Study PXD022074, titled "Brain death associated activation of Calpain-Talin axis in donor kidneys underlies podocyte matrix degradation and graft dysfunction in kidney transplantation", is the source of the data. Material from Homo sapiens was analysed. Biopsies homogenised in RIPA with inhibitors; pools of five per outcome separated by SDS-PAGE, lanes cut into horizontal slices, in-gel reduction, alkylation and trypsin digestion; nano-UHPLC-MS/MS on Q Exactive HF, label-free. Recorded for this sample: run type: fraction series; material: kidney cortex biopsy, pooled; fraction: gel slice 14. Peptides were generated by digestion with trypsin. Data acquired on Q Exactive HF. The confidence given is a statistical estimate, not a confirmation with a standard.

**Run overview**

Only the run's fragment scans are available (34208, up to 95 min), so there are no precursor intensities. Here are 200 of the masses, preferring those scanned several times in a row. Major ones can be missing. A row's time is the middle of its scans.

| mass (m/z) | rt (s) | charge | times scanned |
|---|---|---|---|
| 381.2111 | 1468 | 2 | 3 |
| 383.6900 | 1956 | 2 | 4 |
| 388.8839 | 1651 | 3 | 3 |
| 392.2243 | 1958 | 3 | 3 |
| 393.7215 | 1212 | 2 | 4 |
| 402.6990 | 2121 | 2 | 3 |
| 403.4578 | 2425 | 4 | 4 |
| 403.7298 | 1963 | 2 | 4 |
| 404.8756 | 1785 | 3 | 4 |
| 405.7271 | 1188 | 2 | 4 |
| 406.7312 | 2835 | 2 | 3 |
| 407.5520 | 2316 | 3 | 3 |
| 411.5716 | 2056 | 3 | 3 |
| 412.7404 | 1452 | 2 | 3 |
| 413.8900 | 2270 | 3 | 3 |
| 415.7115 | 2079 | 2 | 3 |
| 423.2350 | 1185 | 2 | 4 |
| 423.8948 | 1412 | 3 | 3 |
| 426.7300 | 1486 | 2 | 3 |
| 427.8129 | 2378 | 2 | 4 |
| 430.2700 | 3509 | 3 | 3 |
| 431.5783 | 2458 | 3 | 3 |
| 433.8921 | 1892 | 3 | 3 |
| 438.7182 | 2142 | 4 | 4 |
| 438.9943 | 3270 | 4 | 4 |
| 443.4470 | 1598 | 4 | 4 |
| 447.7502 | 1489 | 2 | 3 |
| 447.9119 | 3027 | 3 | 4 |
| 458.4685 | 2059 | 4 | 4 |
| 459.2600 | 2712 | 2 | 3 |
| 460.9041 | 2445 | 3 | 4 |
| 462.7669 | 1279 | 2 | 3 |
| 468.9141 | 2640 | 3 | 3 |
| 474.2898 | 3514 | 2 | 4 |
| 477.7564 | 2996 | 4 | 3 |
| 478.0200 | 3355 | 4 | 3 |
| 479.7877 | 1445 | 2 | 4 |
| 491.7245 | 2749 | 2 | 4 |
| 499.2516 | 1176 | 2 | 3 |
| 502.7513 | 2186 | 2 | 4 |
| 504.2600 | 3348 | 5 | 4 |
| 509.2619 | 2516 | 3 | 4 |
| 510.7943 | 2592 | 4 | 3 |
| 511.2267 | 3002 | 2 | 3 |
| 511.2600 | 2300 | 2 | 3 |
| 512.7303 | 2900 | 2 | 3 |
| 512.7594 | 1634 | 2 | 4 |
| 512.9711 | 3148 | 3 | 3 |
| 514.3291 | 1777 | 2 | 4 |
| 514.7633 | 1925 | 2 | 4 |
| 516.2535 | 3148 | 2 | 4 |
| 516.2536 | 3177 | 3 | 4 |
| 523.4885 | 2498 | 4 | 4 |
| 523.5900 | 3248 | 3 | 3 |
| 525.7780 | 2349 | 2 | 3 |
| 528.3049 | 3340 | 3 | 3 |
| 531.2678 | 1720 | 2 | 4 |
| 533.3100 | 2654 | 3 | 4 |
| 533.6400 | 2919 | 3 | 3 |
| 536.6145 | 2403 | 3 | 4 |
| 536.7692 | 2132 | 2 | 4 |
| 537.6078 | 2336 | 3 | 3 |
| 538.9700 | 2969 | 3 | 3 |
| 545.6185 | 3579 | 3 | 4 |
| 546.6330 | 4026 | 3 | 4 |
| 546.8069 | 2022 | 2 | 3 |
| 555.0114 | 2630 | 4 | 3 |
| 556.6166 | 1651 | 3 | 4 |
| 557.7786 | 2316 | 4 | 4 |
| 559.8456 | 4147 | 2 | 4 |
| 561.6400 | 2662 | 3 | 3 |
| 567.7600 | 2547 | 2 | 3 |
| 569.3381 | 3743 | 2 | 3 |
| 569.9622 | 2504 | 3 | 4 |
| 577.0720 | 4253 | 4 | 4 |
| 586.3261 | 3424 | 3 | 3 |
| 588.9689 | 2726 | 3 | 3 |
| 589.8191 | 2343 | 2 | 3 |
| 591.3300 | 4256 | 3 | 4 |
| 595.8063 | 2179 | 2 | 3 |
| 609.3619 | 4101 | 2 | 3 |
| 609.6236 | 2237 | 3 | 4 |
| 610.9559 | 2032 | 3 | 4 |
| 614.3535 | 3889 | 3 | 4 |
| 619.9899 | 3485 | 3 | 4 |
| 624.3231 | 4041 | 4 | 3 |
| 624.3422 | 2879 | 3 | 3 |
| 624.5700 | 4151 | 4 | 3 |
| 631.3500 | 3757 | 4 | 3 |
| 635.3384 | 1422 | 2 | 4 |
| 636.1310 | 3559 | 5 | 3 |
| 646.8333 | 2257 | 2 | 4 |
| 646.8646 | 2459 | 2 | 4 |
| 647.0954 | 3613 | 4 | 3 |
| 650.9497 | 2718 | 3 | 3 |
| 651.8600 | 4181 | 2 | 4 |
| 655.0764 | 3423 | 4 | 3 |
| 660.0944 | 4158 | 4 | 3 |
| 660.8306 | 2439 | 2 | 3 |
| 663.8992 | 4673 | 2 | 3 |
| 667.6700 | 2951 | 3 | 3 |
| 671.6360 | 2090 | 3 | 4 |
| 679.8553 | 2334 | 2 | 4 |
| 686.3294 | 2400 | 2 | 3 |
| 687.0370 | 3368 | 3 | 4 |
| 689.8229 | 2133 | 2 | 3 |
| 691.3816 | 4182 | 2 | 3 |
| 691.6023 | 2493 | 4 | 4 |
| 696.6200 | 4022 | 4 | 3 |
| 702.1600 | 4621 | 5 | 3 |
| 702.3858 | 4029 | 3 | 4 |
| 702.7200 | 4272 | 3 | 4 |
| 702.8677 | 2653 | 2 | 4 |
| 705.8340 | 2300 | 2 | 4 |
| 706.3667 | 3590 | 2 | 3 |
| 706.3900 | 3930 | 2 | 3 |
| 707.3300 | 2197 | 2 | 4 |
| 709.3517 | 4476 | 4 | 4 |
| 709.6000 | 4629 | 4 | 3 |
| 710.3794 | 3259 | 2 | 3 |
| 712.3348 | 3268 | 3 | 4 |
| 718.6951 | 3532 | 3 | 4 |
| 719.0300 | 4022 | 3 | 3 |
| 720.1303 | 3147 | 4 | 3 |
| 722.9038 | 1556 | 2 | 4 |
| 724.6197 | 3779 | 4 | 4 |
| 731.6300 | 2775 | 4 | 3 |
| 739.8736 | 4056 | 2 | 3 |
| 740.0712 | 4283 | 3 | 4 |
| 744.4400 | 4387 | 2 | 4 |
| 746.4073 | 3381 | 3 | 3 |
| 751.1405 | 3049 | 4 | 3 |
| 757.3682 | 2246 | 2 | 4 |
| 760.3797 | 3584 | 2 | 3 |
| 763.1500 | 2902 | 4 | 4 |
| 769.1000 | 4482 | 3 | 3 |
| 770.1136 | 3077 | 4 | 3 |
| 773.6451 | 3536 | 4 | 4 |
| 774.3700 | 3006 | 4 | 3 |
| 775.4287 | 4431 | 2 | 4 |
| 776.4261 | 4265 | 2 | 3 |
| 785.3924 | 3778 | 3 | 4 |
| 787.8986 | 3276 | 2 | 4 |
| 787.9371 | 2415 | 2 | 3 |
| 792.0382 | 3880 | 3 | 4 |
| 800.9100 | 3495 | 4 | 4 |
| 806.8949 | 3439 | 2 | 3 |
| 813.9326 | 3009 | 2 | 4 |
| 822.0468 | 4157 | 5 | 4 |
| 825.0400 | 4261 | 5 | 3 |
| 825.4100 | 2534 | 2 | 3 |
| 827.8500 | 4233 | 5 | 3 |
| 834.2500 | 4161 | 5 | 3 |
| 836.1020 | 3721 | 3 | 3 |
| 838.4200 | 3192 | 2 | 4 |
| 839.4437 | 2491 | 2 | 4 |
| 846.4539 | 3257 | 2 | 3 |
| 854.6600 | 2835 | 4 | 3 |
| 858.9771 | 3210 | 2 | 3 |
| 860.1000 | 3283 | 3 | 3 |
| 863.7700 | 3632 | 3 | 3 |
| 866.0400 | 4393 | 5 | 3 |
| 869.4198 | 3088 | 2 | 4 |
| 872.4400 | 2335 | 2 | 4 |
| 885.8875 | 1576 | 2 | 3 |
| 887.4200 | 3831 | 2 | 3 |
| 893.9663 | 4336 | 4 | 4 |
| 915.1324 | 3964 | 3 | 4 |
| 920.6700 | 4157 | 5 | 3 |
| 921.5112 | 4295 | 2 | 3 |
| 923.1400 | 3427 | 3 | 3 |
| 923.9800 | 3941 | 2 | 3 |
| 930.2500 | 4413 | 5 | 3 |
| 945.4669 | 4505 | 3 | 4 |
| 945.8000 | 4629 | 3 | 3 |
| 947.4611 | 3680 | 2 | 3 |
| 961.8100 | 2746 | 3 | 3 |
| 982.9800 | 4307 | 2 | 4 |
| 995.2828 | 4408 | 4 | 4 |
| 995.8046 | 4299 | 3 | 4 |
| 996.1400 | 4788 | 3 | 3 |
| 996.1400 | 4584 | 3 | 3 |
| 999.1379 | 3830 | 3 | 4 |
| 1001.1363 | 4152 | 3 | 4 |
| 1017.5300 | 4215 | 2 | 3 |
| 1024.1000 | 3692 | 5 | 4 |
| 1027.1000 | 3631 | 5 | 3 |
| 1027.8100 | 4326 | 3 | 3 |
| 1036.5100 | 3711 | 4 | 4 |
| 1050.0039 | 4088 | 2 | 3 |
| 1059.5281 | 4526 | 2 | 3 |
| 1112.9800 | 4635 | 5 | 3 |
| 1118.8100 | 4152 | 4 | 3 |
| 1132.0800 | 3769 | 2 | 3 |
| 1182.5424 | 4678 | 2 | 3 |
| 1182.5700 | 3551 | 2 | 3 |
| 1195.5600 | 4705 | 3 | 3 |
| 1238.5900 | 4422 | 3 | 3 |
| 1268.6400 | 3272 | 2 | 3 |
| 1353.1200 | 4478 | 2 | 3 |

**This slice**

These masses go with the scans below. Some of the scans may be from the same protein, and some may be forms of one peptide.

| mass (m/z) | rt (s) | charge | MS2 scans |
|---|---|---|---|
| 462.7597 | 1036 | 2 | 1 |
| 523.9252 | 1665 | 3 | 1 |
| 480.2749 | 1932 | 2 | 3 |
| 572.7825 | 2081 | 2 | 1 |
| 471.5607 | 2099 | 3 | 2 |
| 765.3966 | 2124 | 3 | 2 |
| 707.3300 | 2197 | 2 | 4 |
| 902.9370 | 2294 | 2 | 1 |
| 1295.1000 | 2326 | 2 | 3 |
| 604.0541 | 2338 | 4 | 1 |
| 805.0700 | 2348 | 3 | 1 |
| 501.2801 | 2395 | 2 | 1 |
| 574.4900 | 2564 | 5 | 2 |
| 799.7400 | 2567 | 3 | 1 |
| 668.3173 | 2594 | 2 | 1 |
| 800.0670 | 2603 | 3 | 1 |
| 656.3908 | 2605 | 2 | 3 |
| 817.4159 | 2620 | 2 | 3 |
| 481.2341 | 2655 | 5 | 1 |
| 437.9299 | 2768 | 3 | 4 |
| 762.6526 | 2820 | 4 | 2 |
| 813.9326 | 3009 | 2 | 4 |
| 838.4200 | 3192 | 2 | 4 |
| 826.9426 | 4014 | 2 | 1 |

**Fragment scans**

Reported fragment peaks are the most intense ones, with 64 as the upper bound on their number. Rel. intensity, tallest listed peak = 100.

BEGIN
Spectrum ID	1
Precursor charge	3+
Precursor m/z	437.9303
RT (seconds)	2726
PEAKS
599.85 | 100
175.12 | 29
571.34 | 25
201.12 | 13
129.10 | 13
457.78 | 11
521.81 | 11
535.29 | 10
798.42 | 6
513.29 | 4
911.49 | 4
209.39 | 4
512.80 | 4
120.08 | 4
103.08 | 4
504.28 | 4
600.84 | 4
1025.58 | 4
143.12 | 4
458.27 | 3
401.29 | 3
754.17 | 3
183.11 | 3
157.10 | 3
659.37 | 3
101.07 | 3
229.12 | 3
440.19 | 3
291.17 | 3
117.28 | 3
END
Ranking: {"LGVQVREELLR": "99%"}
Source protein: Na(+)/H(+) exchange regulatory cofactor NHE-RF1 (NHERF1, O14745)
Labelled peaks: immonium Q at 101.07, int(GV-CO) at 129.10, a2 at 143.12, int(GV) at 157.10, y1 at 175.12, y3 at 401.29, y7(2+) at 457.78, b9-NH3(2+) at 504.28, b9(2+) at 512.80, y8-NH3(2+) at 513.29, y8(2+) at 521.81, y9(2+) at 571.34, y10(2+) at 599.85, y5 at 659.37, b8 at 911.49, y8-NH3 at 1025.58

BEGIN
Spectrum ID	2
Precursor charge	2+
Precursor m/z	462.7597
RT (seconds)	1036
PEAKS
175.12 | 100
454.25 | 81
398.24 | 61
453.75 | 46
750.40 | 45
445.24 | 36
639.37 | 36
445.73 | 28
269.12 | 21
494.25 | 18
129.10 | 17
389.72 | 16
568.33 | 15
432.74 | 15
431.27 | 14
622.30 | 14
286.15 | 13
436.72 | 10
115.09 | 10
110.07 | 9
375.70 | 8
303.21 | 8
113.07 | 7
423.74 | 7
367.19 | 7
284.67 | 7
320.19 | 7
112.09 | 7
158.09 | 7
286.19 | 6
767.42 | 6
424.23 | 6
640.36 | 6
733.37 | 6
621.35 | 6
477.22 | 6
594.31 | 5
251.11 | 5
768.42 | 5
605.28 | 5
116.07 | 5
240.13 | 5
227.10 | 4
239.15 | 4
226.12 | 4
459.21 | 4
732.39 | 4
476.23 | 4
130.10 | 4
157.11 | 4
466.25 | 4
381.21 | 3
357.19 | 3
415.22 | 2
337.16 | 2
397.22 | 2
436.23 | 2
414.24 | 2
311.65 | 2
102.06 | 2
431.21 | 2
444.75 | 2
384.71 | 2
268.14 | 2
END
Ranking: {"ERAHQKR": "99%"}
Source protein: Na(+)/H(+) exchange regulatory cofactor NHE-RF1 (NHERF1, O14745)
Labelled peaks: a1 at 102.06, immonium H at 110.07, immonium R-NH3 at 112.09, y1-H2O at 157.11, y1-NH3 at 158.09, y1 at 175.12, b2-H2O at 268.14, b2-NH3 at 269.12, y4(2+) at 284.67, b2 at 286.15, y2-NH3 at 286.19, y2 at 303.21, b5(2+) at 311.65, y5(2+) at 320.19, int(AHQ) at 337.16, b3 at 357.19, b6-NH3(2+) at 367.19, b6(2+) at 375.70, y6-NH3(2+) at 389.72, y6(2+) at 398.24, y3-NH3 at 414.24, y3 at 431.27, precursor-H2O(2+) at 453.75, precursor-NH3(2+) at 454.25, a4 at 466.25, b4-H2O at 476.23, b4-NH3 at 477.22, b4 at 494.25, y4 at 568.33, a5 at 594.31, b5-NH3 at 605.28, b5 at 622.30, y5 at 639.37, b6-H2O at 732.39, b6-NH3 at 733.37, b6 at 750.40

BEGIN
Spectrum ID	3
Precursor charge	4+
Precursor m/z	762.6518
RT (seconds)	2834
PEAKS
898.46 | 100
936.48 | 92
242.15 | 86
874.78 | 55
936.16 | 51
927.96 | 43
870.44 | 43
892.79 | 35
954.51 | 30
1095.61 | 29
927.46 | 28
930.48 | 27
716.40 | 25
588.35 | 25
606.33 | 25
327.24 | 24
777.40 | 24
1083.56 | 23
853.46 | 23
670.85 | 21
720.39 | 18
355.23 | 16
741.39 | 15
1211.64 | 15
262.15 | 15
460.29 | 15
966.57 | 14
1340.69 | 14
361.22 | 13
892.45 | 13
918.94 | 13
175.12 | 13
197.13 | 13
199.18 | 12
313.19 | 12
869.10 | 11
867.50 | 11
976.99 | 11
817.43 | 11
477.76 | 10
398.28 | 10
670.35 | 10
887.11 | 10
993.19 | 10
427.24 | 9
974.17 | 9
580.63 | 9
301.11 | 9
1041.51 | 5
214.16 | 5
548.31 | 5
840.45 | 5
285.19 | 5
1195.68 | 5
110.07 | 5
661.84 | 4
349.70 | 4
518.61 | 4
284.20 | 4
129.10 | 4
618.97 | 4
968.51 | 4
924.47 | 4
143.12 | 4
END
Ranking: {"AGLLAGDRLVEVNGENVEKETHQQVVSR": "99%"}
Source protein: Na(+)/H(+) exchange regulatory cofactor NHE-RF1 (NHERF1, O14745)
Labelled peaks: immonium H at 110.07, y1 at 175.12, a3 at 214.16, b3 at 242.15, y2 at 262.15, int(GLL) at 284.20, int(NGE) at 301.11, a4 at 327.24, y6-H2O(2+) at 349.70, b4 at 355.23, y3 at 361.22, y7(2+) at 427.24, y4 at 460.29, y8(2+) at 477.76, y13(3+) at 518.61, b11(2+) at 548.31, y15(3+) at 580.63, y5 at 588.35, y10(2+) at 606.33, y11-H2O(2+) at 661.84, y11(2+) at 670.85, y6 at 716.40, y12(2+) at 720.39, y13(2+) at 777.40, y21(3+) at 817.43, y7 at 853.46, b9 at 867.50, y15(2+) at 870.44, y23(3+) at 874.78, y24(3+) at 898.46, y16-NH3(2+) at 918.94, y16(2+) at 927.46, y16(2+) M+1 at 927.96, y25(3+) at 936.16, y8-H2O at 936.48, y8 at 954.51, b10 at 966.57, y17(2+) at 976.99, y18(2+) at 1041.51, y9 at 1083.56, b11 at 1095.61, y10 at 1211.64, y11 at 1340.69

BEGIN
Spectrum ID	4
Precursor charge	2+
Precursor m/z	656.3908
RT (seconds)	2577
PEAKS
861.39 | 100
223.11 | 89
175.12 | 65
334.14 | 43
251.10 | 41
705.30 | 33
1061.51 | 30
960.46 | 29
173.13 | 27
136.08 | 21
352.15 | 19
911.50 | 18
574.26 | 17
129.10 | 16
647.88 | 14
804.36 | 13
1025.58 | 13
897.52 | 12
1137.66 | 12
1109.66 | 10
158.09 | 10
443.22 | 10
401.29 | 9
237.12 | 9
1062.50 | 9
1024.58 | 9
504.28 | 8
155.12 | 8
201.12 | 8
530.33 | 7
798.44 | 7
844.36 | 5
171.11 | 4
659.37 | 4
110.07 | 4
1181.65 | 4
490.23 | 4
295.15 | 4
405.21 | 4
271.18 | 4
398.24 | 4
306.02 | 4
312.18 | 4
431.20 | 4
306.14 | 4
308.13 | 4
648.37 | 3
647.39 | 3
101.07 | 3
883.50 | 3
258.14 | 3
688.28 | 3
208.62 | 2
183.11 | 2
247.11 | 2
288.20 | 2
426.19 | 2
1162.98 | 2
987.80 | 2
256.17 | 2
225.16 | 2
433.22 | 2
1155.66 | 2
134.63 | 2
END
The same neutral mass as scan 1, at another charge, but 2 min earlier. The peaks in common include that scan's b8, y1, y3 and y5.
Ranking: {"LGVQVREELLR": "99%"}
Source protein: Na(+)/H(+) exchange regulatory cofactor NHE-RF1 (NHERF1, O14745)
Labelled peaks: immonium Q at 101.07, y1-NH3 at 158.09, b2 at 171.11, y1 at 175.12, y2-NH3 at 271.18, y2 at 288.20, b4 at 398.24, y3 at 401.29, b9-NH3(2+) at 504.28, y4 at 530.33, precursor-H2O(2+) at 647.39, precursor-NH3(2+) at 647.88, y5 at 659.37, y6-NH3 at 798.44, a8 at 883.50, y7-NH3 at 897.52, b8 at 911.50, b9 at 1024.58, y8-NH3 at 1025.58, a10 at 1109.66, b10 at 1137.66, y10-NH3 at 1181.65
Looks chimeric with: SYTVGVMMMHR, charge 2, m/z 656.31; its peaks: b2 at 251.10, y2 at 312.18, b3 at 352.15, y3 at 443.22, y4 at 574.26, y5 at 705.30, y6 at 804.36, y7 at 861.39, y8 at 960.46

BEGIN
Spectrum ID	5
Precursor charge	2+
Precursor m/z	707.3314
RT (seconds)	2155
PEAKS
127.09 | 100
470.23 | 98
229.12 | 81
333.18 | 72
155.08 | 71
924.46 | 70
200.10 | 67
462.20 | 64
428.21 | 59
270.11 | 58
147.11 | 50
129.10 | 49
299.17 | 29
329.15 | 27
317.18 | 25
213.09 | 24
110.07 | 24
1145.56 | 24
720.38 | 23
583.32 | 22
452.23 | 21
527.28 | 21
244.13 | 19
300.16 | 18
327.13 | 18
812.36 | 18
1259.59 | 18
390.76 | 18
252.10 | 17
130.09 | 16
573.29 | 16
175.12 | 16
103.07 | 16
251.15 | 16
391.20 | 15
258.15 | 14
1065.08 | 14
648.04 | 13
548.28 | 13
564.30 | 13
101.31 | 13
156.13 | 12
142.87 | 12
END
Ranking: {"GPN(deam)GYGFHLHGEK": "99%"}
Source protein: Na(+)/H(+) exchange regulatory cofactor NHE-RF1 (NHERF1, O14745)
Labelled peaks: immonium H at 110.07, a2 at 127.09, y1-H2O at 129.10, y1-NH3 at 130.09, y1 at 147.11, b2 at 155.08, int(PN(deam)) at 213.09, int(HL) at 251.15, b3-H2O at 252.10, y2-H2O at 258.15, b3 at 270.11, b4 at 327.13, y3 at 333.18, y4-H2O at 452.23, y4 at 470.23, y5 at 583.32, y6 at 720.38, y8 at 924.46, y11 at 1259.59

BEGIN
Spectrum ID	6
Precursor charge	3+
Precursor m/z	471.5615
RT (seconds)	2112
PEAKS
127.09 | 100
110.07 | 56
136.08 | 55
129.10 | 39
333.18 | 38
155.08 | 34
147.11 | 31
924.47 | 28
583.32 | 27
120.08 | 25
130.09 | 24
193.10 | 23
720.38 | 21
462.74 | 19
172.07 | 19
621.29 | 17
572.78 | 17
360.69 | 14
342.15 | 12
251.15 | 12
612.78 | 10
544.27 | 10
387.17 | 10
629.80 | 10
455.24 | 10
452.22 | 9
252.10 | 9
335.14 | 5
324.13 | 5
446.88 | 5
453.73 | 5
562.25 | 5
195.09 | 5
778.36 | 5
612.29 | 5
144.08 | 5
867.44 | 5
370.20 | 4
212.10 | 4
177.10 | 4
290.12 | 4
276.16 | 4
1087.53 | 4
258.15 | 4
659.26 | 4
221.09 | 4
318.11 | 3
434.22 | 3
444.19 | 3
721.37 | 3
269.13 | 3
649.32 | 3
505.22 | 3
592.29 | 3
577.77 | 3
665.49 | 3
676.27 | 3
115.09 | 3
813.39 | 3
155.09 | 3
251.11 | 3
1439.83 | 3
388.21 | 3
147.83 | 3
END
Compared with scan 5, the neutral mass is about 0.99 Da lighter. The peaks in common include that scan's b2, y1, y3, y5, y6 and y8. Moved by the same mass: that scan's b3 to 269.13.
Ranking: {"GPNGYGFHLHGEK": "99%"}
Source protein: Na(+)/H(+) exchange regulatory cofactor NHE-RF1 (NHERF1, O14745)
Labelled peaks: immonium H at 110.07, immonium F at 120.08, a2 at 127.09, y1-H2O at 129.10, y1-NH3 at 130.09, immonium Y at 136.08, int(NG-CO) at 144.08, y1 at 147.11, b2 at 155.08, int(NG) at 172.07, int(GY-CO) at 193.10, int(HG) at 195.09, int(PN) at 212.10, int(GY) at 221.09, b3-H2O at 251.11, int(HL) at 251.15, b3-NH3 at 252.10, y2-H2O at 258.15, b3 at 269.13, y2 at 276.16, int(HGE) at 324.13, y3 at 333.18, int(NGY) at 335.14, y6(2+) at 360.69, int(HLH) at 388.21, y7(2+) at 434.22, y4-H2O at 452.22, y8-H2O(2+) at 453.73, int(GFHL) at 455.24, y8(2+) at 462.74, int(YGFH) at 505.22, y9(2+) at 544.27, y10(2+) at 572.78, y5 at 583.32, y11-NH3(2+) at 621.29, y11(2+) at 629.80, b7-NH3 at 676.27, y6 at 720.38, y7 at 867.44, y8 at 924.47, y9 at 1087.53

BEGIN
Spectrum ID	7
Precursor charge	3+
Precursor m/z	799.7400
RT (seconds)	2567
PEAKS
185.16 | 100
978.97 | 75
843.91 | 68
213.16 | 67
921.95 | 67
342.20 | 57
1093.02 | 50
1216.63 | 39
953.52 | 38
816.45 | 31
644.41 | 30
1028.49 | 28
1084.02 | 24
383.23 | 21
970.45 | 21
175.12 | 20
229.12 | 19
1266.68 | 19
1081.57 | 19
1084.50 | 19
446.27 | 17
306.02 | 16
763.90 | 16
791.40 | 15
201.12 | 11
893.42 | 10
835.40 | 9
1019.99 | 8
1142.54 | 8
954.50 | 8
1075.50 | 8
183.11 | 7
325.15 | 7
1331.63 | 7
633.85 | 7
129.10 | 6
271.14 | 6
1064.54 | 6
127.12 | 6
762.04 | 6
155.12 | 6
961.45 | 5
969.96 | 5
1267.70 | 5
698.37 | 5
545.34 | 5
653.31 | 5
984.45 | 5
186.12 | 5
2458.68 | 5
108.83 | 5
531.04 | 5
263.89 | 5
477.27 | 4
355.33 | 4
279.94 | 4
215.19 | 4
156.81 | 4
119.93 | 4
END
Ranking: {"IVEVNGVC(cam)MEGKQHGDVVSAIR": "99%"}
Source protein: Na(+)/H(+) exchange regulatory cofactor NHE-RF1 (NHERF1, O14745)
Labelled peaks: y1 at 175.12, a2 at 185.16, int(GK) at 186.12, int(VE-CO) at 201.12, b2 at 213.16, int(VE) at 229.12, int(VNG) at 271.14, b3 at 342.20, y4 at 446.27, y9(2+) at 477.27, y5 at 545.34, y12(2+) at 633.85, y6 at 644.41, y13(2+) at 698.37, y21(3+) at 762.04, y14(2+) at 763.90, y8 at 816.45, y15-NH3(2+) at 835.40, y15(2+) at 843.91, y17(2+) at 921.95, y9 at 953.52, y18-H2O(2+) at 969.96, y18-NH3(2+) at 970.45, y18(2+) at 978.97, b9-H2O at 984.45, b19(2+) at 1019.99, y19(2+) at 1028.49, y10-NH3 at 1064.54, y10 at 1081.57, y20-H2O(2+) at 1084.02, y20-NH3(2+) at 1084.50, y20(2+) at 1093.02, y21(2+) at 1142.54, y12 at 1266.68

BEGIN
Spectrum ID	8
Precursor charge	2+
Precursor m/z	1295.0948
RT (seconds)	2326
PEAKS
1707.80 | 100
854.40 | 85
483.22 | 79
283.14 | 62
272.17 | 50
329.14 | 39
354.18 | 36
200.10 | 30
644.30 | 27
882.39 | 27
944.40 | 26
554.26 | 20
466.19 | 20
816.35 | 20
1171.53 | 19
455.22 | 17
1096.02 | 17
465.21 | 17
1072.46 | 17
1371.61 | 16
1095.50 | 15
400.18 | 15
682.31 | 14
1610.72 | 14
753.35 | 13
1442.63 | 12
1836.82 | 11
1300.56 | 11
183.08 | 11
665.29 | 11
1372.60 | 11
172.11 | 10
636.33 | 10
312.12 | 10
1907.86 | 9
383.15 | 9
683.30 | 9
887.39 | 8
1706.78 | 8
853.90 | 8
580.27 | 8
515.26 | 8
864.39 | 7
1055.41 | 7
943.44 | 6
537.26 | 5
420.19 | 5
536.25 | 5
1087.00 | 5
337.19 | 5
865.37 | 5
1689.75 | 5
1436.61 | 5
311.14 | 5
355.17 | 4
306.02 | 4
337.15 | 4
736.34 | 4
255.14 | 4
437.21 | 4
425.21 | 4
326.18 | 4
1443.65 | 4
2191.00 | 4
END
Ranking: {"AQEAPGQAEPPAAAEVQGAGN(deam)ENEPR": "98%"}
Source protein: Na(+)/H(+) exchange regulatory cofactor NHE-RF1 (NHERF1, O14745)
Labelled peaks: a2 at 172.11, b2-NH3 at 183.08, b2 at 200.10, y2-NH3 at 255.14, y2 at 272.17, int(PGQ) at 283.14, b3-H2O at 311.14, b3-NH3 at 312.12, b3 at 329.14, int(PPAA) at 337.19, int(APGQ) at 354.18, b4-NH3 at 383.15, b4 at 400.18, int(PGQAE) at 483.22, y4 at 515.26, b6-H2O at 536.25, b6 at 554.26, int(PGQAEP) at 580.27, y5 at 644.30, b7-NH3 at 665.29, b7 at 682.31, b8 at 753.35, y7 at 816.35, y17(2+) at 854.40, b9-H2O at 864.39, b9-NH3 at 865.37, b9 at 882.39, y8 at 887.39, y9 at 944.40, y10 at 1072.46, y22-NH3(2+) at 1087.00, y22(2+) at 1095.50, y11 at 1171.53, y12 at 1300.56, y13 at 1371.61, y14 at 1442.63, y16 at 1610.72, y17-H2O at 1689.75, y17 at 1707.80, y18 at 1836.82, y19 at 1907.86

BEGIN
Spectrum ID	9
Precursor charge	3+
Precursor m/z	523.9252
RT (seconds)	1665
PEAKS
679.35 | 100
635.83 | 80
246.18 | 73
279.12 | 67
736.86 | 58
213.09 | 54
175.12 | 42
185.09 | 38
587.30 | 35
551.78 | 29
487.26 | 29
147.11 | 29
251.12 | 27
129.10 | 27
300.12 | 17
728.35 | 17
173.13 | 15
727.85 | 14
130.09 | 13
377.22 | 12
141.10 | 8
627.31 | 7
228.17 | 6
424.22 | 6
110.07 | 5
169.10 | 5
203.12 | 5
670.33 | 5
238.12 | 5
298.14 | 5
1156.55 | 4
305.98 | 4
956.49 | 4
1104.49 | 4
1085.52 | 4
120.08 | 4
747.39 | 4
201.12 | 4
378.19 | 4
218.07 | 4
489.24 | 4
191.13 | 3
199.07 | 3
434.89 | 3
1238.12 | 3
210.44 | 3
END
Ranking: {"PDSPAEASGLRAQDR": "99%"}
Source protein: Na(+)/H(+) exchange regulatory cofactor NHE-RF1 (NHERF1, O14745)
Labelled peaks: int(PA-CO) at 141.10, int(PA) at 169.10, y1 at 175.12, a2 at 185.09, b2 at 213.09, int(PAE) at 298.14, b3 at 300.12, y12(3+) at 424.22, y9(2+) at 487.26, y4 at 489.24, y10(2+) at 551.78, y11(2+) at 587.30, y12-NH3(2+) at 627.31, y12(2+) at 635.83, y13-H2O(2+) at 670.33, y13(2+) at 679.35, y14-H2O(2+) at 727.85, y14-NH3(2+) at 728.35, y14(2+) at 736.86, y9-NH3 at 956.49

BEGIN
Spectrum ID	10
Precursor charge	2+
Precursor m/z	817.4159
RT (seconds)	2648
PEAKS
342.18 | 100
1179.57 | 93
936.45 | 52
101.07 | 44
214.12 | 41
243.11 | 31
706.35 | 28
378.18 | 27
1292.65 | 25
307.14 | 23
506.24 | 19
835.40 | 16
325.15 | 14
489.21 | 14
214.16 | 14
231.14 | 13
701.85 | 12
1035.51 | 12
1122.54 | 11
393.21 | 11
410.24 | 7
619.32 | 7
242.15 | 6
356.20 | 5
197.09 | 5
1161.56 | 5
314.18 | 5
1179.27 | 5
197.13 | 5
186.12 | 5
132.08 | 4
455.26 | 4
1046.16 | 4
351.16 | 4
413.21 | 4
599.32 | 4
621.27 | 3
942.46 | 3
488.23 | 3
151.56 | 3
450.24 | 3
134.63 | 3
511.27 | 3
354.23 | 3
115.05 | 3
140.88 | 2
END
Ranking: {"VNQIGSVTESIQAC(cam)K": "50%", "VNQIGSVTESLQAC(cam)K": "50%"}
The sequence fits with Ile and with Leu.
Source protein: Alpha-enolase (ENO1, P06733) (or a close relative)
Labelled peaks (best match): immonium Q at 101.07, a2 at 186.12, b2-NH3 at 197.09, b2 at 214.12, int(QI-CO) at 214.16, int(QI) at 242.15, int(NQ) at 243.11, y2 at 307.14, a3 at 314.18, b3-NH3 at 325.15, b3 at 342.18, int(NQI) at 356.20, y3 at 378.18, b4 at 455.26, y4-H2O at 488.23, y4-NH3 at 489.21, y4 at 506.24, y5 at 619.32, y13-H2O(2+) at 701.85, y6 at 706.35, y7 at 835.40, y8 at 936.45, y9 at 1035.51, y10 at 1122.54, y11-H2O at 1161.56, y11 at 1179.57, y12 at 1292.65

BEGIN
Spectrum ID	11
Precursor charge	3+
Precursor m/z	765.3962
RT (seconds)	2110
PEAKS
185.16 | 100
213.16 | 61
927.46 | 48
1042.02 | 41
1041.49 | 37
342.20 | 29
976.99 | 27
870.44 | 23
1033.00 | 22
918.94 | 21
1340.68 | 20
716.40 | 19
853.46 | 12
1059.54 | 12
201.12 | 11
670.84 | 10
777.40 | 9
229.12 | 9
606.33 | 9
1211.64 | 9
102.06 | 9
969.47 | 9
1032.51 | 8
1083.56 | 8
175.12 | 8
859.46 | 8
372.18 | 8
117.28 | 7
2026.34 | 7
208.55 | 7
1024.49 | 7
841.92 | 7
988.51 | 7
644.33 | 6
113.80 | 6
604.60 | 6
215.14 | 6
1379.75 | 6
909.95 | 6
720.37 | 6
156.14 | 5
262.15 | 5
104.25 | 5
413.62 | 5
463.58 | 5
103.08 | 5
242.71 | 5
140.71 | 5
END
Relative to scan 3, the neutral mass is about 753.41 Da lighter. The peaks in common include scan 3's y6, y7, y9, y12(2+), y13(2+), y15(2+), y16(2+) and y17(2+). Moved by the same mass: scan 3's b10 to 213.16 (b2 here), b11 to 342.20 (b3 here).
Ranking: {"LVEVNGENVEKETHQQVVSR": "99%"}
Source protein: Na(+)/H(+) exchange regulatory cofactor NHE-RF1 (NHERF1, O14745)
Labelled peaks: immonium E at 102.06, y1 at 175.12, a2 at 185.16, int(VE-CO) at 201.12, b2 at 213.16, int(VE) at 229.12, y2 at 262.15, b3 at 342.20, b11(2+) at 606.33, b12(2+) at 670.84, y6 at 716.40, y12(2+) at 720.37, y13(2+) at 777.40, y14(2+) at 841.92, y7 at 853.46, y15(2+) at 870.44, y16-NH3(2+) at 918.94, y16(2+) at 927.46, y17(2+) at 976.99, y18-H2O(2+) at 1032.51, y18-NH3(2+) at 1033.00, y9 at 1083.56, b11 at 1211.64, b12 at 1340.68

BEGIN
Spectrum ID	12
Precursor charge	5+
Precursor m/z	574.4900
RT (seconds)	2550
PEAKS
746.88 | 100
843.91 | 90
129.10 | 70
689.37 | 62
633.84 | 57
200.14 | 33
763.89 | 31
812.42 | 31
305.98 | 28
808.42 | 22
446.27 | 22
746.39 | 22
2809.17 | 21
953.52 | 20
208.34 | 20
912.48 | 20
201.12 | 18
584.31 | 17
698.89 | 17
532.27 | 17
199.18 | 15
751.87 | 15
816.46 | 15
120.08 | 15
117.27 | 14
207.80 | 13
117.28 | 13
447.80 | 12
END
Relative to scan 7, this peptide measures about 471.22 Da heavier. The peaks in common include that scan's y4, y8, y9, y12(2+), y14(2+) and y15(2+).
Ranking: {"AQDRIVEVN(deam)GVC(cam)MEGKQHGDVVSAIR": "60%", "AQDRIVEVNGVC(cam)MEGKQHGDVVSAIR with an M+1 precursor": "30%"}
Either deamidation, or the instrument picked a heavier isotope.
Source protein: Na(+)/H(+) exchange regulatory cofactor NHE-RF1 (NHERF1, O14745)
Labelled peaks (best match): y4 at 446.27, b5 at 584.31, y12(2+) at 633.84, y13-H2O(2+) at 689.37, y14(2+) at 763.89, b7 at 812.42, y8 at 816.46, y15(2+) at 843.91, y9 at 953.52

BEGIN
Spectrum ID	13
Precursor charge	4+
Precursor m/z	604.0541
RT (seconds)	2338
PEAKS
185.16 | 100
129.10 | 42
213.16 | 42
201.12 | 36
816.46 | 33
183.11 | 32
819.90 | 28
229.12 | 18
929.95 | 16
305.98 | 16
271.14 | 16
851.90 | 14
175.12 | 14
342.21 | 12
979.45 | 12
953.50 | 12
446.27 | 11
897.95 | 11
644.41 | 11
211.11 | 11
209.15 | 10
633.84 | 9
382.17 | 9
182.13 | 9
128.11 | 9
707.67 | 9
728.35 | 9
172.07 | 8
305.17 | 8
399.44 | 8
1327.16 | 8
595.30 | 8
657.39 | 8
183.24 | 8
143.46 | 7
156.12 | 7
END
Against scan 7, the neutral mass is about 15.99 Da heavier. Shared peaks include that scan's b2, b3, y1, y4, y6, y8 and y12(2+). Moved by the same mass, divided by the ion's charge: that scan's y15(2+) to 851.90, y17(2+) to 929.95.
Ranking: {"IVEVNGVC(cam)M(ox)EGKQHGDVVSAIR": "90%"}
Source protein: Na(+)/H(+) exchange regulatory cofactor NHE-RF1 (NHERF1, O14745)
Labelled peaks: int(NG) at 172.07, y1 at 175.12, a2 at 185.16, int(VE-CO) at 201.12, int(VE-H2O) at 211.11, b2 at 213.16, int(VE) at 229.12, int(VNG) at 271.14, b3 at 342.21, y4 at 446.27, b6-NH3 at 595.30, y12(2+) at 633.84, y6 at 644.41, y8 at 816.46, y15-CH4SO(2+) at 819.90, y15(2+) at 851.90, y17-CH4SO(2+) at 897.95, y17(2+) at 929.95

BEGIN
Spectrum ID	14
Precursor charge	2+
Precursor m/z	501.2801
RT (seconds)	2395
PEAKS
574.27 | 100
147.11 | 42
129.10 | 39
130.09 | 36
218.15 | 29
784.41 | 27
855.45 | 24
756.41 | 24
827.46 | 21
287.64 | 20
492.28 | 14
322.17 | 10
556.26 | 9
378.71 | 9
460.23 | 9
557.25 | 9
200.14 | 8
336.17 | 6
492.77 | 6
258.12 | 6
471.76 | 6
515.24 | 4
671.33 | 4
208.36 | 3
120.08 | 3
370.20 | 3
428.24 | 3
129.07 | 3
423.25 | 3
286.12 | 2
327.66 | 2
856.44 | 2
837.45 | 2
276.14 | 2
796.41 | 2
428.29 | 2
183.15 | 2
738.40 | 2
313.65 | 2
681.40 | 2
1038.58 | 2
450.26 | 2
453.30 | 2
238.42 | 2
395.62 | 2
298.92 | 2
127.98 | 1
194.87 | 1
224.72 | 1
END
Ranking: {"(ac)-NFRNPLAK": "90%"}
Source protein: Alpha-enolase (ENO1, P06733)
Labelled peaks: immonium F at 120.08, a1 at 129.07, y1-H2O at 129.10, y1-NH3 at 130.09, y1 at 147.11, y2-H2O at 200.14, y2 at 218.15, a2 at 276.14, b2-H2O at 286.12, b4(2+) at 287.64, b5-NH3(2+) at 327.66, b5(2+) at 336.17, y7(2+) at 423.25, b3 at 460.23, precursor-H2O(2+) at 492.28, precursor-NH3(2+) at 492.77, b4-H2O at 556.26, b4-NH3 at 557.25, b4 at 574.27, b5 at 671.33, y6-NH3 at 681.40, a6 at 756.41, b6 at 784.41, a7 at 827.46, b7 at 855.45

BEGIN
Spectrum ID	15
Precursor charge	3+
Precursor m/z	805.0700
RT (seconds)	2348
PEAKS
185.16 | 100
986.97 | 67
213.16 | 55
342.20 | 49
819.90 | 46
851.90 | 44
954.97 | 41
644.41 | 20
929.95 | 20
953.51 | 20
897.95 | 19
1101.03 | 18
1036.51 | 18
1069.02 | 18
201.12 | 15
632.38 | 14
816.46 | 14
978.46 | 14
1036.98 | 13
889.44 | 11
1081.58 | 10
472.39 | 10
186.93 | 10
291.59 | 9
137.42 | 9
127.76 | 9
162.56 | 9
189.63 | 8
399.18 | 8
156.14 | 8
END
The same neutral mass as scan 13, at another charge and at about the same time. Shared peaks include scan 13's b2, b3, y6, y8, y15(2+) and y17(2+).
Ranking: {"IVEVNGVC(cam)M(ox)EGKQHGDVVSAIR": "90%"}
Source protein: Na(+)/H(+) exchange regulatory cofactor NHE-RF1 (NHERF1, O14745)
Labelled peaks: a2 at 185.16, b2 at 213.16, b3 at 342.20, y6 at 644.41, y8 at 816.46, y15-CH4SO(2+) at 819.90, y15(2+) at 851.90, y17-CH4SO(2+) at 897.95, y17(2+) at 929.95, y9 at 953.51, y18-CH4SO(2+) at 954.97, y18-NH3(2+) at 978.46, y18(2+) at 986.97, y19(2+) at 1036.51, y20-CH4SO(2+) at 1069.02, y10 at 1081.58, y20(2+) at 1101.03

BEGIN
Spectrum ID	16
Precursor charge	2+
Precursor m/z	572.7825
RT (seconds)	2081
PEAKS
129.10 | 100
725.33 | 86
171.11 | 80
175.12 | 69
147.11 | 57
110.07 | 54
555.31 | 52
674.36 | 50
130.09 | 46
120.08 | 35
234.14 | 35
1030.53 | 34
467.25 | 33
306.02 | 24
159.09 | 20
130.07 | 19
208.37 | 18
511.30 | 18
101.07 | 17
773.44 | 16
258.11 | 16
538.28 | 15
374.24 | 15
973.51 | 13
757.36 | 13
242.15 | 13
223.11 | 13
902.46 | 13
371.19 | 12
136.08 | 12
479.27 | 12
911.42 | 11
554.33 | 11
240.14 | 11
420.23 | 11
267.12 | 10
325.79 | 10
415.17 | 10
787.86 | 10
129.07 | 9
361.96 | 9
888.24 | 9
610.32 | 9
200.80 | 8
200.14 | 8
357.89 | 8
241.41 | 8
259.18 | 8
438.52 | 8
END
Ranking: {"(+26)-RAPQMDWSK": "75%"}
Source protein: Na(+)/H(+) exchange regulatory cofactor NHE-RF1 (NHERF1, O14745), if the peptide is right
Labelled peaks: immonium Q at 101.07, y1-H2O at 129.10, y1-NH3 at 130.09, y1 at 147.11, immonium W at 159.09, y2 at 234.14, b4(2+) at 240.14, y3 at 420.23, b4 at 479.27, b5 at 610.32, b6 at 725.33, b7 at 911.42

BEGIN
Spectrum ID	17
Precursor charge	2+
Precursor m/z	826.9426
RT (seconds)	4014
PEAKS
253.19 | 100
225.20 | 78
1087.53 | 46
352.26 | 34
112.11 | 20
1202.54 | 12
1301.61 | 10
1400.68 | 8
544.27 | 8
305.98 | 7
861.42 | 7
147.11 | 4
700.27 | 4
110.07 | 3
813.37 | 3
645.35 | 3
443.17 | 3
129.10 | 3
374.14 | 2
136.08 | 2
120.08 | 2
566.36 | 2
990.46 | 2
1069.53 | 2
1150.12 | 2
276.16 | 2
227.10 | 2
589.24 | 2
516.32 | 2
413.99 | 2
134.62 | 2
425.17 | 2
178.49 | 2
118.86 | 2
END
Ranking: {"(+26)-LLVVDPETDEQLQK": "80%"}
Source protein: Na(+)/H(+) exchange regulatory cofactor NHE-RF1 (NHERF1, O14745), if the peptide is right
Labelled peaks: a1 at 112.11, y1-H2O at 129.10, y1 at 147.11, a2 at 225.20, int(PE) at 227.10, b2 at 253.19, b3 at 352.26, int(DPET) at 443.17, y4 at 516.32, y9(2+) at 544.27, b5 at 566.36, y5 at 645.35, int(PETDEQ) at 700.27, y7 at 861.42, y8 at 990.46, y9-H2O at 1069.53, y9 at 1087.53, y10 at 1202.54, y11 at 1301.61, y12 at 1400.68

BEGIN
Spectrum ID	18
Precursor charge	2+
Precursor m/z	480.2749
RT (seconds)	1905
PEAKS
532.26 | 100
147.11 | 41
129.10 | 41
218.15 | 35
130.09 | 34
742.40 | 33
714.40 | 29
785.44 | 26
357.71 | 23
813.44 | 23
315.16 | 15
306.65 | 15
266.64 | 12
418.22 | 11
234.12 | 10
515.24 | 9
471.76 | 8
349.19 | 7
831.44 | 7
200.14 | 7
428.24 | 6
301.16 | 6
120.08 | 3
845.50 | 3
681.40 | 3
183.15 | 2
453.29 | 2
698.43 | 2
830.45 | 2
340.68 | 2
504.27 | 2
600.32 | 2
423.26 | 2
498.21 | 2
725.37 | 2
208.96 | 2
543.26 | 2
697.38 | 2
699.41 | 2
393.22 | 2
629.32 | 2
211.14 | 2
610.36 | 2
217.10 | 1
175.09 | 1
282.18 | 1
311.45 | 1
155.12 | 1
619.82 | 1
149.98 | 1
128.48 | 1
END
Compared with scan 14, the neutral mass is about 42.01 Da lighter. Recurring here: that scan's y1, y2 and y7(2+). Shifted by that mass, divided by the ion's charge: scan 14's b3 to 418.22, b4 to 532.26, b4(2+) to 266.64, b5 to 629.32, b5(2+) to 315.16.
Ranking: {"NFRNPLAK": "99%"}
Source protein: Alpha-enolase (ENO1, P06733)
Labelled peaks: immonium F at 120.08, y1-H2O at 129.10, y1-NH3 at 130.09, y1 at 147.11, int(PL-CO) at 183.15, y2-H2O at 200.14, int(PL) at 211.14, y2 at 218.15, a2 at 234.12, b4(2+) at 266.64, b5-NH3(2+) at 306.65, b5(2+) at 315.16, b3 at 418.22, y7(2+) at 423.26, precursor-NH3(2+) at 471.76, a4 at 504.27, b4-NH3 at 515.24, b4 at 532.26, b5 at 629.32, y6 at 698.43, a6 at 714.40, b6-NH3 at 725.37, b6 at 742.40, a7 at 785.44, b7 at 813.44, y7 at 845.50

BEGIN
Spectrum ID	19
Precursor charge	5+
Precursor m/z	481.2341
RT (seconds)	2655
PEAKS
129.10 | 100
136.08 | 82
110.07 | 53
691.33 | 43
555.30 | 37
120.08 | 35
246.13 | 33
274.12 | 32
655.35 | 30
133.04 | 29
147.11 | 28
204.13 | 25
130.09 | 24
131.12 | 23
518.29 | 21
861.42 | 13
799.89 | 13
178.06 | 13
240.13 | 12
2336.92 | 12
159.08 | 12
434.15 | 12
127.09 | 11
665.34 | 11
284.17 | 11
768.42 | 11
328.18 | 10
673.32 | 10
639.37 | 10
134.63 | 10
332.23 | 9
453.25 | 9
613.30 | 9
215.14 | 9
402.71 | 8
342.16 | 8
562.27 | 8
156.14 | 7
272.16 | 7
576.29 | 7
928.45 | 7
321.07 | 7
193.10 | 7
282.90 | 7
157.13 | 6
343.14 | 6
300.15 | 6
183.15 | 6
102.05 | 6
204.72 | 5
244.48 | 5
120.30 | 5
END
Ranking: {"LC(cam)C(cam)LEKGPN(deam)GYGFHLHGEKGK": "95%"}
Source protein: Na(+)/H(+) exchange regulatory cofactor NHE-RF1 (NHERF1, O14745)
Labelled peaks: immonium E at 102.05, immonium H at 110.07, immonium F at 120.08, y1-H2O at 129.10, y1-NH3 at 130.09, immonium C(cam) at 133.04, immonium Y at 136.08, y1 at 147.11, y2 at 204.13, a2 at 246.13, b2 at 274.12, int(C(cam)C(cam)) at 321.07, y6(2+) at 328.18, y3 at 332.23, int(GFH) at 342.16, b3 at 434.15, y8(2+) at 453.25, y5 at 518.29, y10(2+) at 555.30, y16(3+) at 576.29, y6 at 655.35, y12(2+) at 665.34, y15(2+) at 799.89, y17(2+) at 928.45

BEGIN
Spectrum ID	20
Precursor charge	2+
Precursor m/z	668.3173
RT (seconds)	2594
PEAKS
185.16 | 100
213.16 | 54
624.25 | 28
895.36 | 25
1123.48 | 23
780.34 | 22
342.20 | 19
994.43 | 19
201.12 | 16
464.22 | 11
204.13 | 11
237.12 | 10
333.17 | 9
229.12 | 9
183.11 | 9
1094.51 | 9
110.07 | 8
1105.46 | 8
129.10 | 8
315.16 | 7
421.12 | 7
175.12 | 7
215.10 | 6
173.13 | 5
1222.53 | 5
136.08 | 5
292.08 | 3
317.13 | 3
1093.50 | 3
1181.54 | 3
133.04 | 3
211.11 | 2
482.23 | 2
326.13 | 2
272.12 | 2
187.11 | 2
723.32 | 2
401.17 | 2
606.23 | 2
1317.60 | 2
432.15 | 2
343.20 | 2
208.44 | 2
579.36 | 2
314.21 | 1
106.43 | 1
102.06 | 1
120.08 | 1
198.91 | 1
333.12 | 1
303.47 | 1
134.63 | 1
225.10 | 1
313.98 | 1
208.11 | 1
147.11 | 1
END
Ranking: {"IVEVN(deam)GVC(cam)MEGK": "99%"}
Source protein: Na(+)/H(+) exchange regulatory cofactor NHE-RF1 (NHERF1, O14745)
Labelled peaks: immonium E at 102.06, y1-H2O at 129.10, immonium C(cam) at 133.04, y1 at 147.11, a2 at 185.16, y2-NH3 at 187.11, int(VE-CO) at 201.12, y2 at 204.13, int(VE-H2O) at 211.11, b2 at 213.16, int(VN(deam)) at 215.10, int(VE) at 229.12, int(VN(deam)G) at 272.12, int(C(cam)M) at 292.08, y3-H2O at 315.16, int(GVC(cam)) at 317.13, y3 at 333.17, b3 at 342.20, int(EVN(deam)G) at 401.17, int(C(cam)ME) at 421.12, int(N(deam)GVC(cam)) at 432.15, y4 at 464.22, y5 at 624.25, y6 at 723.32, y7 at 780.34, y8 at 895.36, y9 at 994.43, y10-H2O at 1105.46, y10 at 1123.48

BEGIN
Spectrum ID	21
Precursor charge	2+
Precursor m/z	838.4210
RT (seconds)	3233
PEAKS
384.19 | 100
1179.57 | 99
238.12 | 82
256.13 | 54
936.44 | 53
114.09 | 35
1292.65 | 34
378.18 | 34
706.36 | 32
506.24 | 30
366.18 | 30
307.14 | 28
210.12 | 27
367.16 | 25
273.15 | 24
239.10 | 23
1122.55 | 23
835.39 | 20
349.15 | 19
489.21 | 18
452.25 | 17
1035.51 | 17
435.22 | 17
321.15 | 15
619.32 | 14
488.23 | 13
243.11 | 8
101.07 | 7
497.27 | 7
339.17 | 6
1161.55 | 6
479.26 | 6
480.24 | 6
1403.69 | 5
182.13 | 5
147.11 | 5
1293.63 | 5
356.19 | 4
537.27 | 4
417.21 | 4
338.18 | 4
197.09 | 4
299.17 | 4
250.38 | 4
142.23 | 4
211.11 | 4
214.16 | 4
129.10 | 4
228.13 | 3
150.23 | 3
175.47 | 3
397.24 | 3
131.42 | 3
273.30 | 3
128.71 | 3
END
Ranking: no peptide assigned

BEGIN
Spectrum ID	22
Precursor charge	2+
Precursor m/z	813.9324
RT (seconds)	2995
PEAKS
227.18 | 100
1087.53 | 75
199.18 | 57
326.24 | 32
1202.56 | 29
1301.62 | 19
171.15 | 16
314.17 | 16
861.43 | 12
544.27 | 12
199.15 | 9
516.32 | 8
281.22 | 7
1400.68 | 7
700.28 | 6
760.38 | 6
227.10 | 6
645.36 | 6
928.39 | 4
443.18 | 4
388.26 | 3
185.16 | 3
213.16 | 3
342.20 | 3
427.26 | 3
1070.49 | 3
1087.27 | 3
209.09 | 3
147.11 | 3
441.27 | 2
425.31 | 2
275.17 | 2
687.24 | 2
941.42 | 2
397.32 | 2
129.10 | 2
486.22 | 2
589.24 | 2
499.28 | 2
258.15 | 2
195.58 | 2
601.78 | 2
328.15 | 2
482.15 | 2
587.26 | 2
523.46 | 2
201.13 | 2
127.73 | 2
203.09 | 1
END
Ranking: {"LLVVDPETDEQLQK": "99%"}
Source protein: Na(+)/H(+) exchange regulatory cofactor NHE-RF1 (NHERF1, O14745)
Labelled peaks: y1-H2O at 129.10, y1 at 147.11, int(VV-CO) at 171.15, int(LV-CO) at 185.16, int(VV) at 199.15, a2 at 199.18, int(LV) at 213.16, int(PE) at 227.10, b2 at 227.18, y2-NH3 at 258.15, y2 at 275.17, int(VVD) at 314.17, b3 at 326.24, int(PET) at 328.15, y3 at 388.26, a4 at 397.32, b4 at 425.31, int(LVVD) at 427.26, int(DPET) at 443.18, int(DEQL) at 486.22, y4-NH3 at 499.28, y4 at 516.32, y9(2+) at 544.27, y10(2+) at 601.78, y5 at 645.36, int(PETDEQ) at 700.28, y6 at 760.38, y7 at 861.43, y9 at 1087.53, y10 at 1202.56, y11 at 1301.62, y12 at 1400.68

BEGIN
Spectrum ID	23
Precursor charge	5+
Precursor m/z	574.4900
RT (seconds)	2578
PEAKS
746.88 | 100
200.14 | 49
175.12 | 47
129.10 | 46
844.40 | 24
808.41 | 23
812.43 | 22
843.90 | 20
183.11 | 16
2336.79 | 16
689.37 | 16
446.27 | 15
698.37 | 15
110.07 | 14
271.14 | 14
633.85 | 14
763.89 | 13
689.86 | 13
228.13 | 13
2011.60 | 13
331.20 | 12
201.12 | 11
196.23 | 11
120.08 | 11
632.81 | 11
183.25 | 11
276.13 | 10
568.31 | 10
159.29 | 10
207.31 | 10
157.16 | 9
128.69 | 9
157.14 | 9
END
Compared with scan 7, the neutral mass is about 471.22 Da heavier. Shared peaks include that scan's y1, y4, y12(2+), y13(2+), y14(2+) and y15(2+).
Ranking: {"AQDRIVEVN(deam)GVC(cam)MEGKQHGDVVSAIR": "60%", "AQDRIVEVNGVC(cam)MEGKQHGDVVSAIR with an M+1 precursor": "30%"}
Either deamidation, or the instrument picked a heavier isotope.
Source protein: Na(+)/H(+) exchange regulatory cofactor NHE-RF1 (NHERF1, O14745)
Labelled peaks (best match): immonium H at 110.07, y1 at 175.12, y4 at 446.27, y12(2+) at 633.85, y13-H2O(2+) at 689.37, y13-NH3(2+) at 689.86, y13(2+) at 698.37, y14(2+) at 763.89, b7 at 812.43, y15(2+) at 843.90, y15(2+) M+1 at 844.40

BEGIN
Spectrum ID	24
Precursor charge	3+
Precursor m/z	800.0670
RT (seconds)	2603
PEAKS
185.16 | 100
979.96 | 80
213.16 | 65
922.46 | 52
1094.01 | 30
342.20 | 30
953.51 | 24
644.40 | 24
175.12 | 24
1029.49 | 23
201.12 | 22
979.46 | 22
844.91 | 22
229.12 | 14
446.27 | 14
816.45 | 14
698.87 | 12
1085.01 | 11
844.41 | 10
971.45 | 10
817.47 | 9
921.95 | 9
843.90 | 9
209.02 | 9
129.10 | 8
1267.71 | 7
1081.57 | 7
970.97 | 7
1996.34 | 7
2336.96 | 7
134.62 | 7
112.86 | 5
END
Against scan 7, the neutral mass is about 0.98 Da heavier. Recurring here: that scan's y1, y4, y6, y8, y9, y10, y15(2+) and y17(2+). Shifted by that mass, divided by the ion's charge: that scan's y18(2+) to 979.46.
Ranking: {"IVEVN(deam)GVC(cam)MEGKQHGDVVSAIR": "98%"}
Source protein: Na(+)/H(+) exchange regulatory cofactor NHE-RF1 (NHERF1, O14745)
Labelled peaks: y1 at 175.12, a2 at 185.16, int(VE-CO) at 201.12, b2 at 213.16, int(VE) at 229.12, b3 at 342.20, y4 at 446.27, y6 at 644.40, y8 at 816.45, y15(2+) at 843.90, y17(2+) at 921.95, y9 at 953.51, y18(2+) at 979.46, y10 at 1081.57, y20-NH3(2+) at 1085.01

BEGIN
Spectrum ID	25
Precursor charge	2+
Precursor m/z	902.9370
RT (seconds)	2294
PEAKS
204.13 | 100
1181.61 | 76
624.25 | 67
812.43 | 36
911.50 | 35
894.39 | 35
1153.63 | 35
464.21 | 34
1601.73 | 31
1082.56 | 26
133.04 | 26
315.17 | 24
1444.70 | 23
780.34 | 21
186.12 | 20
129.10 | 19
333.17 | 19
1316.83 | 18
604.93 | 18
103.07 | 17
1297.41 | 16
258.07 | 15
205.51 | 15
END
Against scan 20, the neutral mass is about 469.24 Da heavier. Shared peaks include that scan's y2, y3, y4, y5 and y7.
Ranking: {"AQDRIVEVNGVC(cam)MEGK": "99%"}
Source protein: Na(+)/H(+) exchange regulatory cofactor NHE-RF1 (NHERF1, O14745)
Labelled peaks: y1-H2O at 129.10, immonium C(cam) at 133.04, y2 at 204.13, y3-H2O at 315.17, y3 at 333.17, y4 at 464.21, y5 at 624.25, y7 at 780.34, b7 at 812.43, y8 at 894.39, b8 at 911.50, b10 at 1082.56, a11 at 1153.63, b11 at 1181.61, b14 at 1601.73

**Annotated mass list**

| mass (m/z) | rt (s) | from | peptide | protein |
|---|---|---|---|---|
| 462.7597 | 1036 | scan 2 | ERAHQKR | NHERF1 |
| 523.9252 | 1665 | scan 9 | PDSPAEASGLRAQDR | NHERF1 |
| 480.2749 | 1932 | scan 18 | NFRNPLAK | ENO1 |
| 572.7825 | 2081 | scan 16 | (+26)-RAPQMDWSK (uncertain) | NHERF1, if the peptide is right |
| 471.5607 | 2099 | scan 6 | GPNGYGFHLHGEK | NHERF1 |
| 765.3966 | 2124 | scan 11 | LVEVNGENVEKETHQQVVSR | NHERF1 |
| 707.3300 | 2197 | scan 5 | GPN(deam)GYGFHLHGEK | NHERF1 |
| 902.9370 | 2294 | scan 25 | AQDRIVEVNGVC(cam)MEGK | NHERF1 |
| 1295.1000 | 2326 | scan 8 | AQEAPGQAEPPAAAEVQGAGN(deam)ENEPR | NHERF1 |
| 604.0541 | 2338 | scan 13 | IVEVNGVC(cam)M(ox)EGKQHGDVVSAIR | NHERF1 |
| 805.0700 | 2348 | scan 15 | IVEVNGVC(cam)M(ox)EGKQHGDVVSAIR | NHERF1 |
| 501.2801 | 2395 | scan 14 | (ac)-NFRNPLAK | ENO1 |
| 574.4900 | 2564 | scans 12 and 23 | AQDRIVEVN(deam)GVC(cam)MEGKQHGDVVSAIR (uncertain) | NHERF1 |
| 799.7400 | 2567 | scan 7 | IVEVNGVC(cam)MEGKQHGDVVSAIR | NHERF1 |
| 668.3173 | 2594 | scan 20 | IVEVN(deam)GVC(cam)MEGK | NHERF1 |
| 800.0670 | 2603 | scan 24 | IVEVN(deam)GVC(cam)MEGKQHGDVVSAIR | NHERF1 |
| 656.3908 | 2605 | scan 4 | LGVQVREELLR | NHERF1 |
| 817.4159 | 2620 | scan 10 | VNQIGSVTESIQAC(cam)K (I or L uncertain) | ENO1 (or a close relative) |
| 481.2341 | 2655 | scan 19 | LC(cam)C(cam)LEKGPN(deam)GYGFHLHGEKGK | NHERF1 |
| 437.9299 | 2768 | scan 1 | LGVQVREELLR | NHERF1 |
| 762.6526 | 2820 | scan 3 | AGLLAGDRLVEVNGENVEKETHQQVVSR | NHERF1 |
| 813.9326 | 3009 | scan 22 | LLVVDPETDEQLQK | NHERF1 |
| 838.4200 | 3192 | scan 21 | unassigned | - |
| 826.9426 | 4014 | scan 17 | (+26)-LLVVDPETDEQLQK (uncertain) | NHERF1, if the peptide is right |

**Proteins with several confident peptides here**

- Scans 1, 2, 3, 4, 5, 6, 7, 8, 9, 11, 12, 13, 15, 19, 20, 22, 23, 24 and 25: 13 peptides of Na(+)/H(+) exchange regulatory cofactor NHE-RF1 (NHERF1, O14745). These scans cover residues 14-34, 51-78, 88-138, 184-220 and 332-338 of its 358 residues. Scans 16 and 17 may belong here too.
- Scans 10, 14 and 18: 2 peptides of Alpha-enolase (ENO1, P06733). These scans cover residues 344-358 and 427-434 of its 434 residues. 1 of the peptides could also come from a close relative.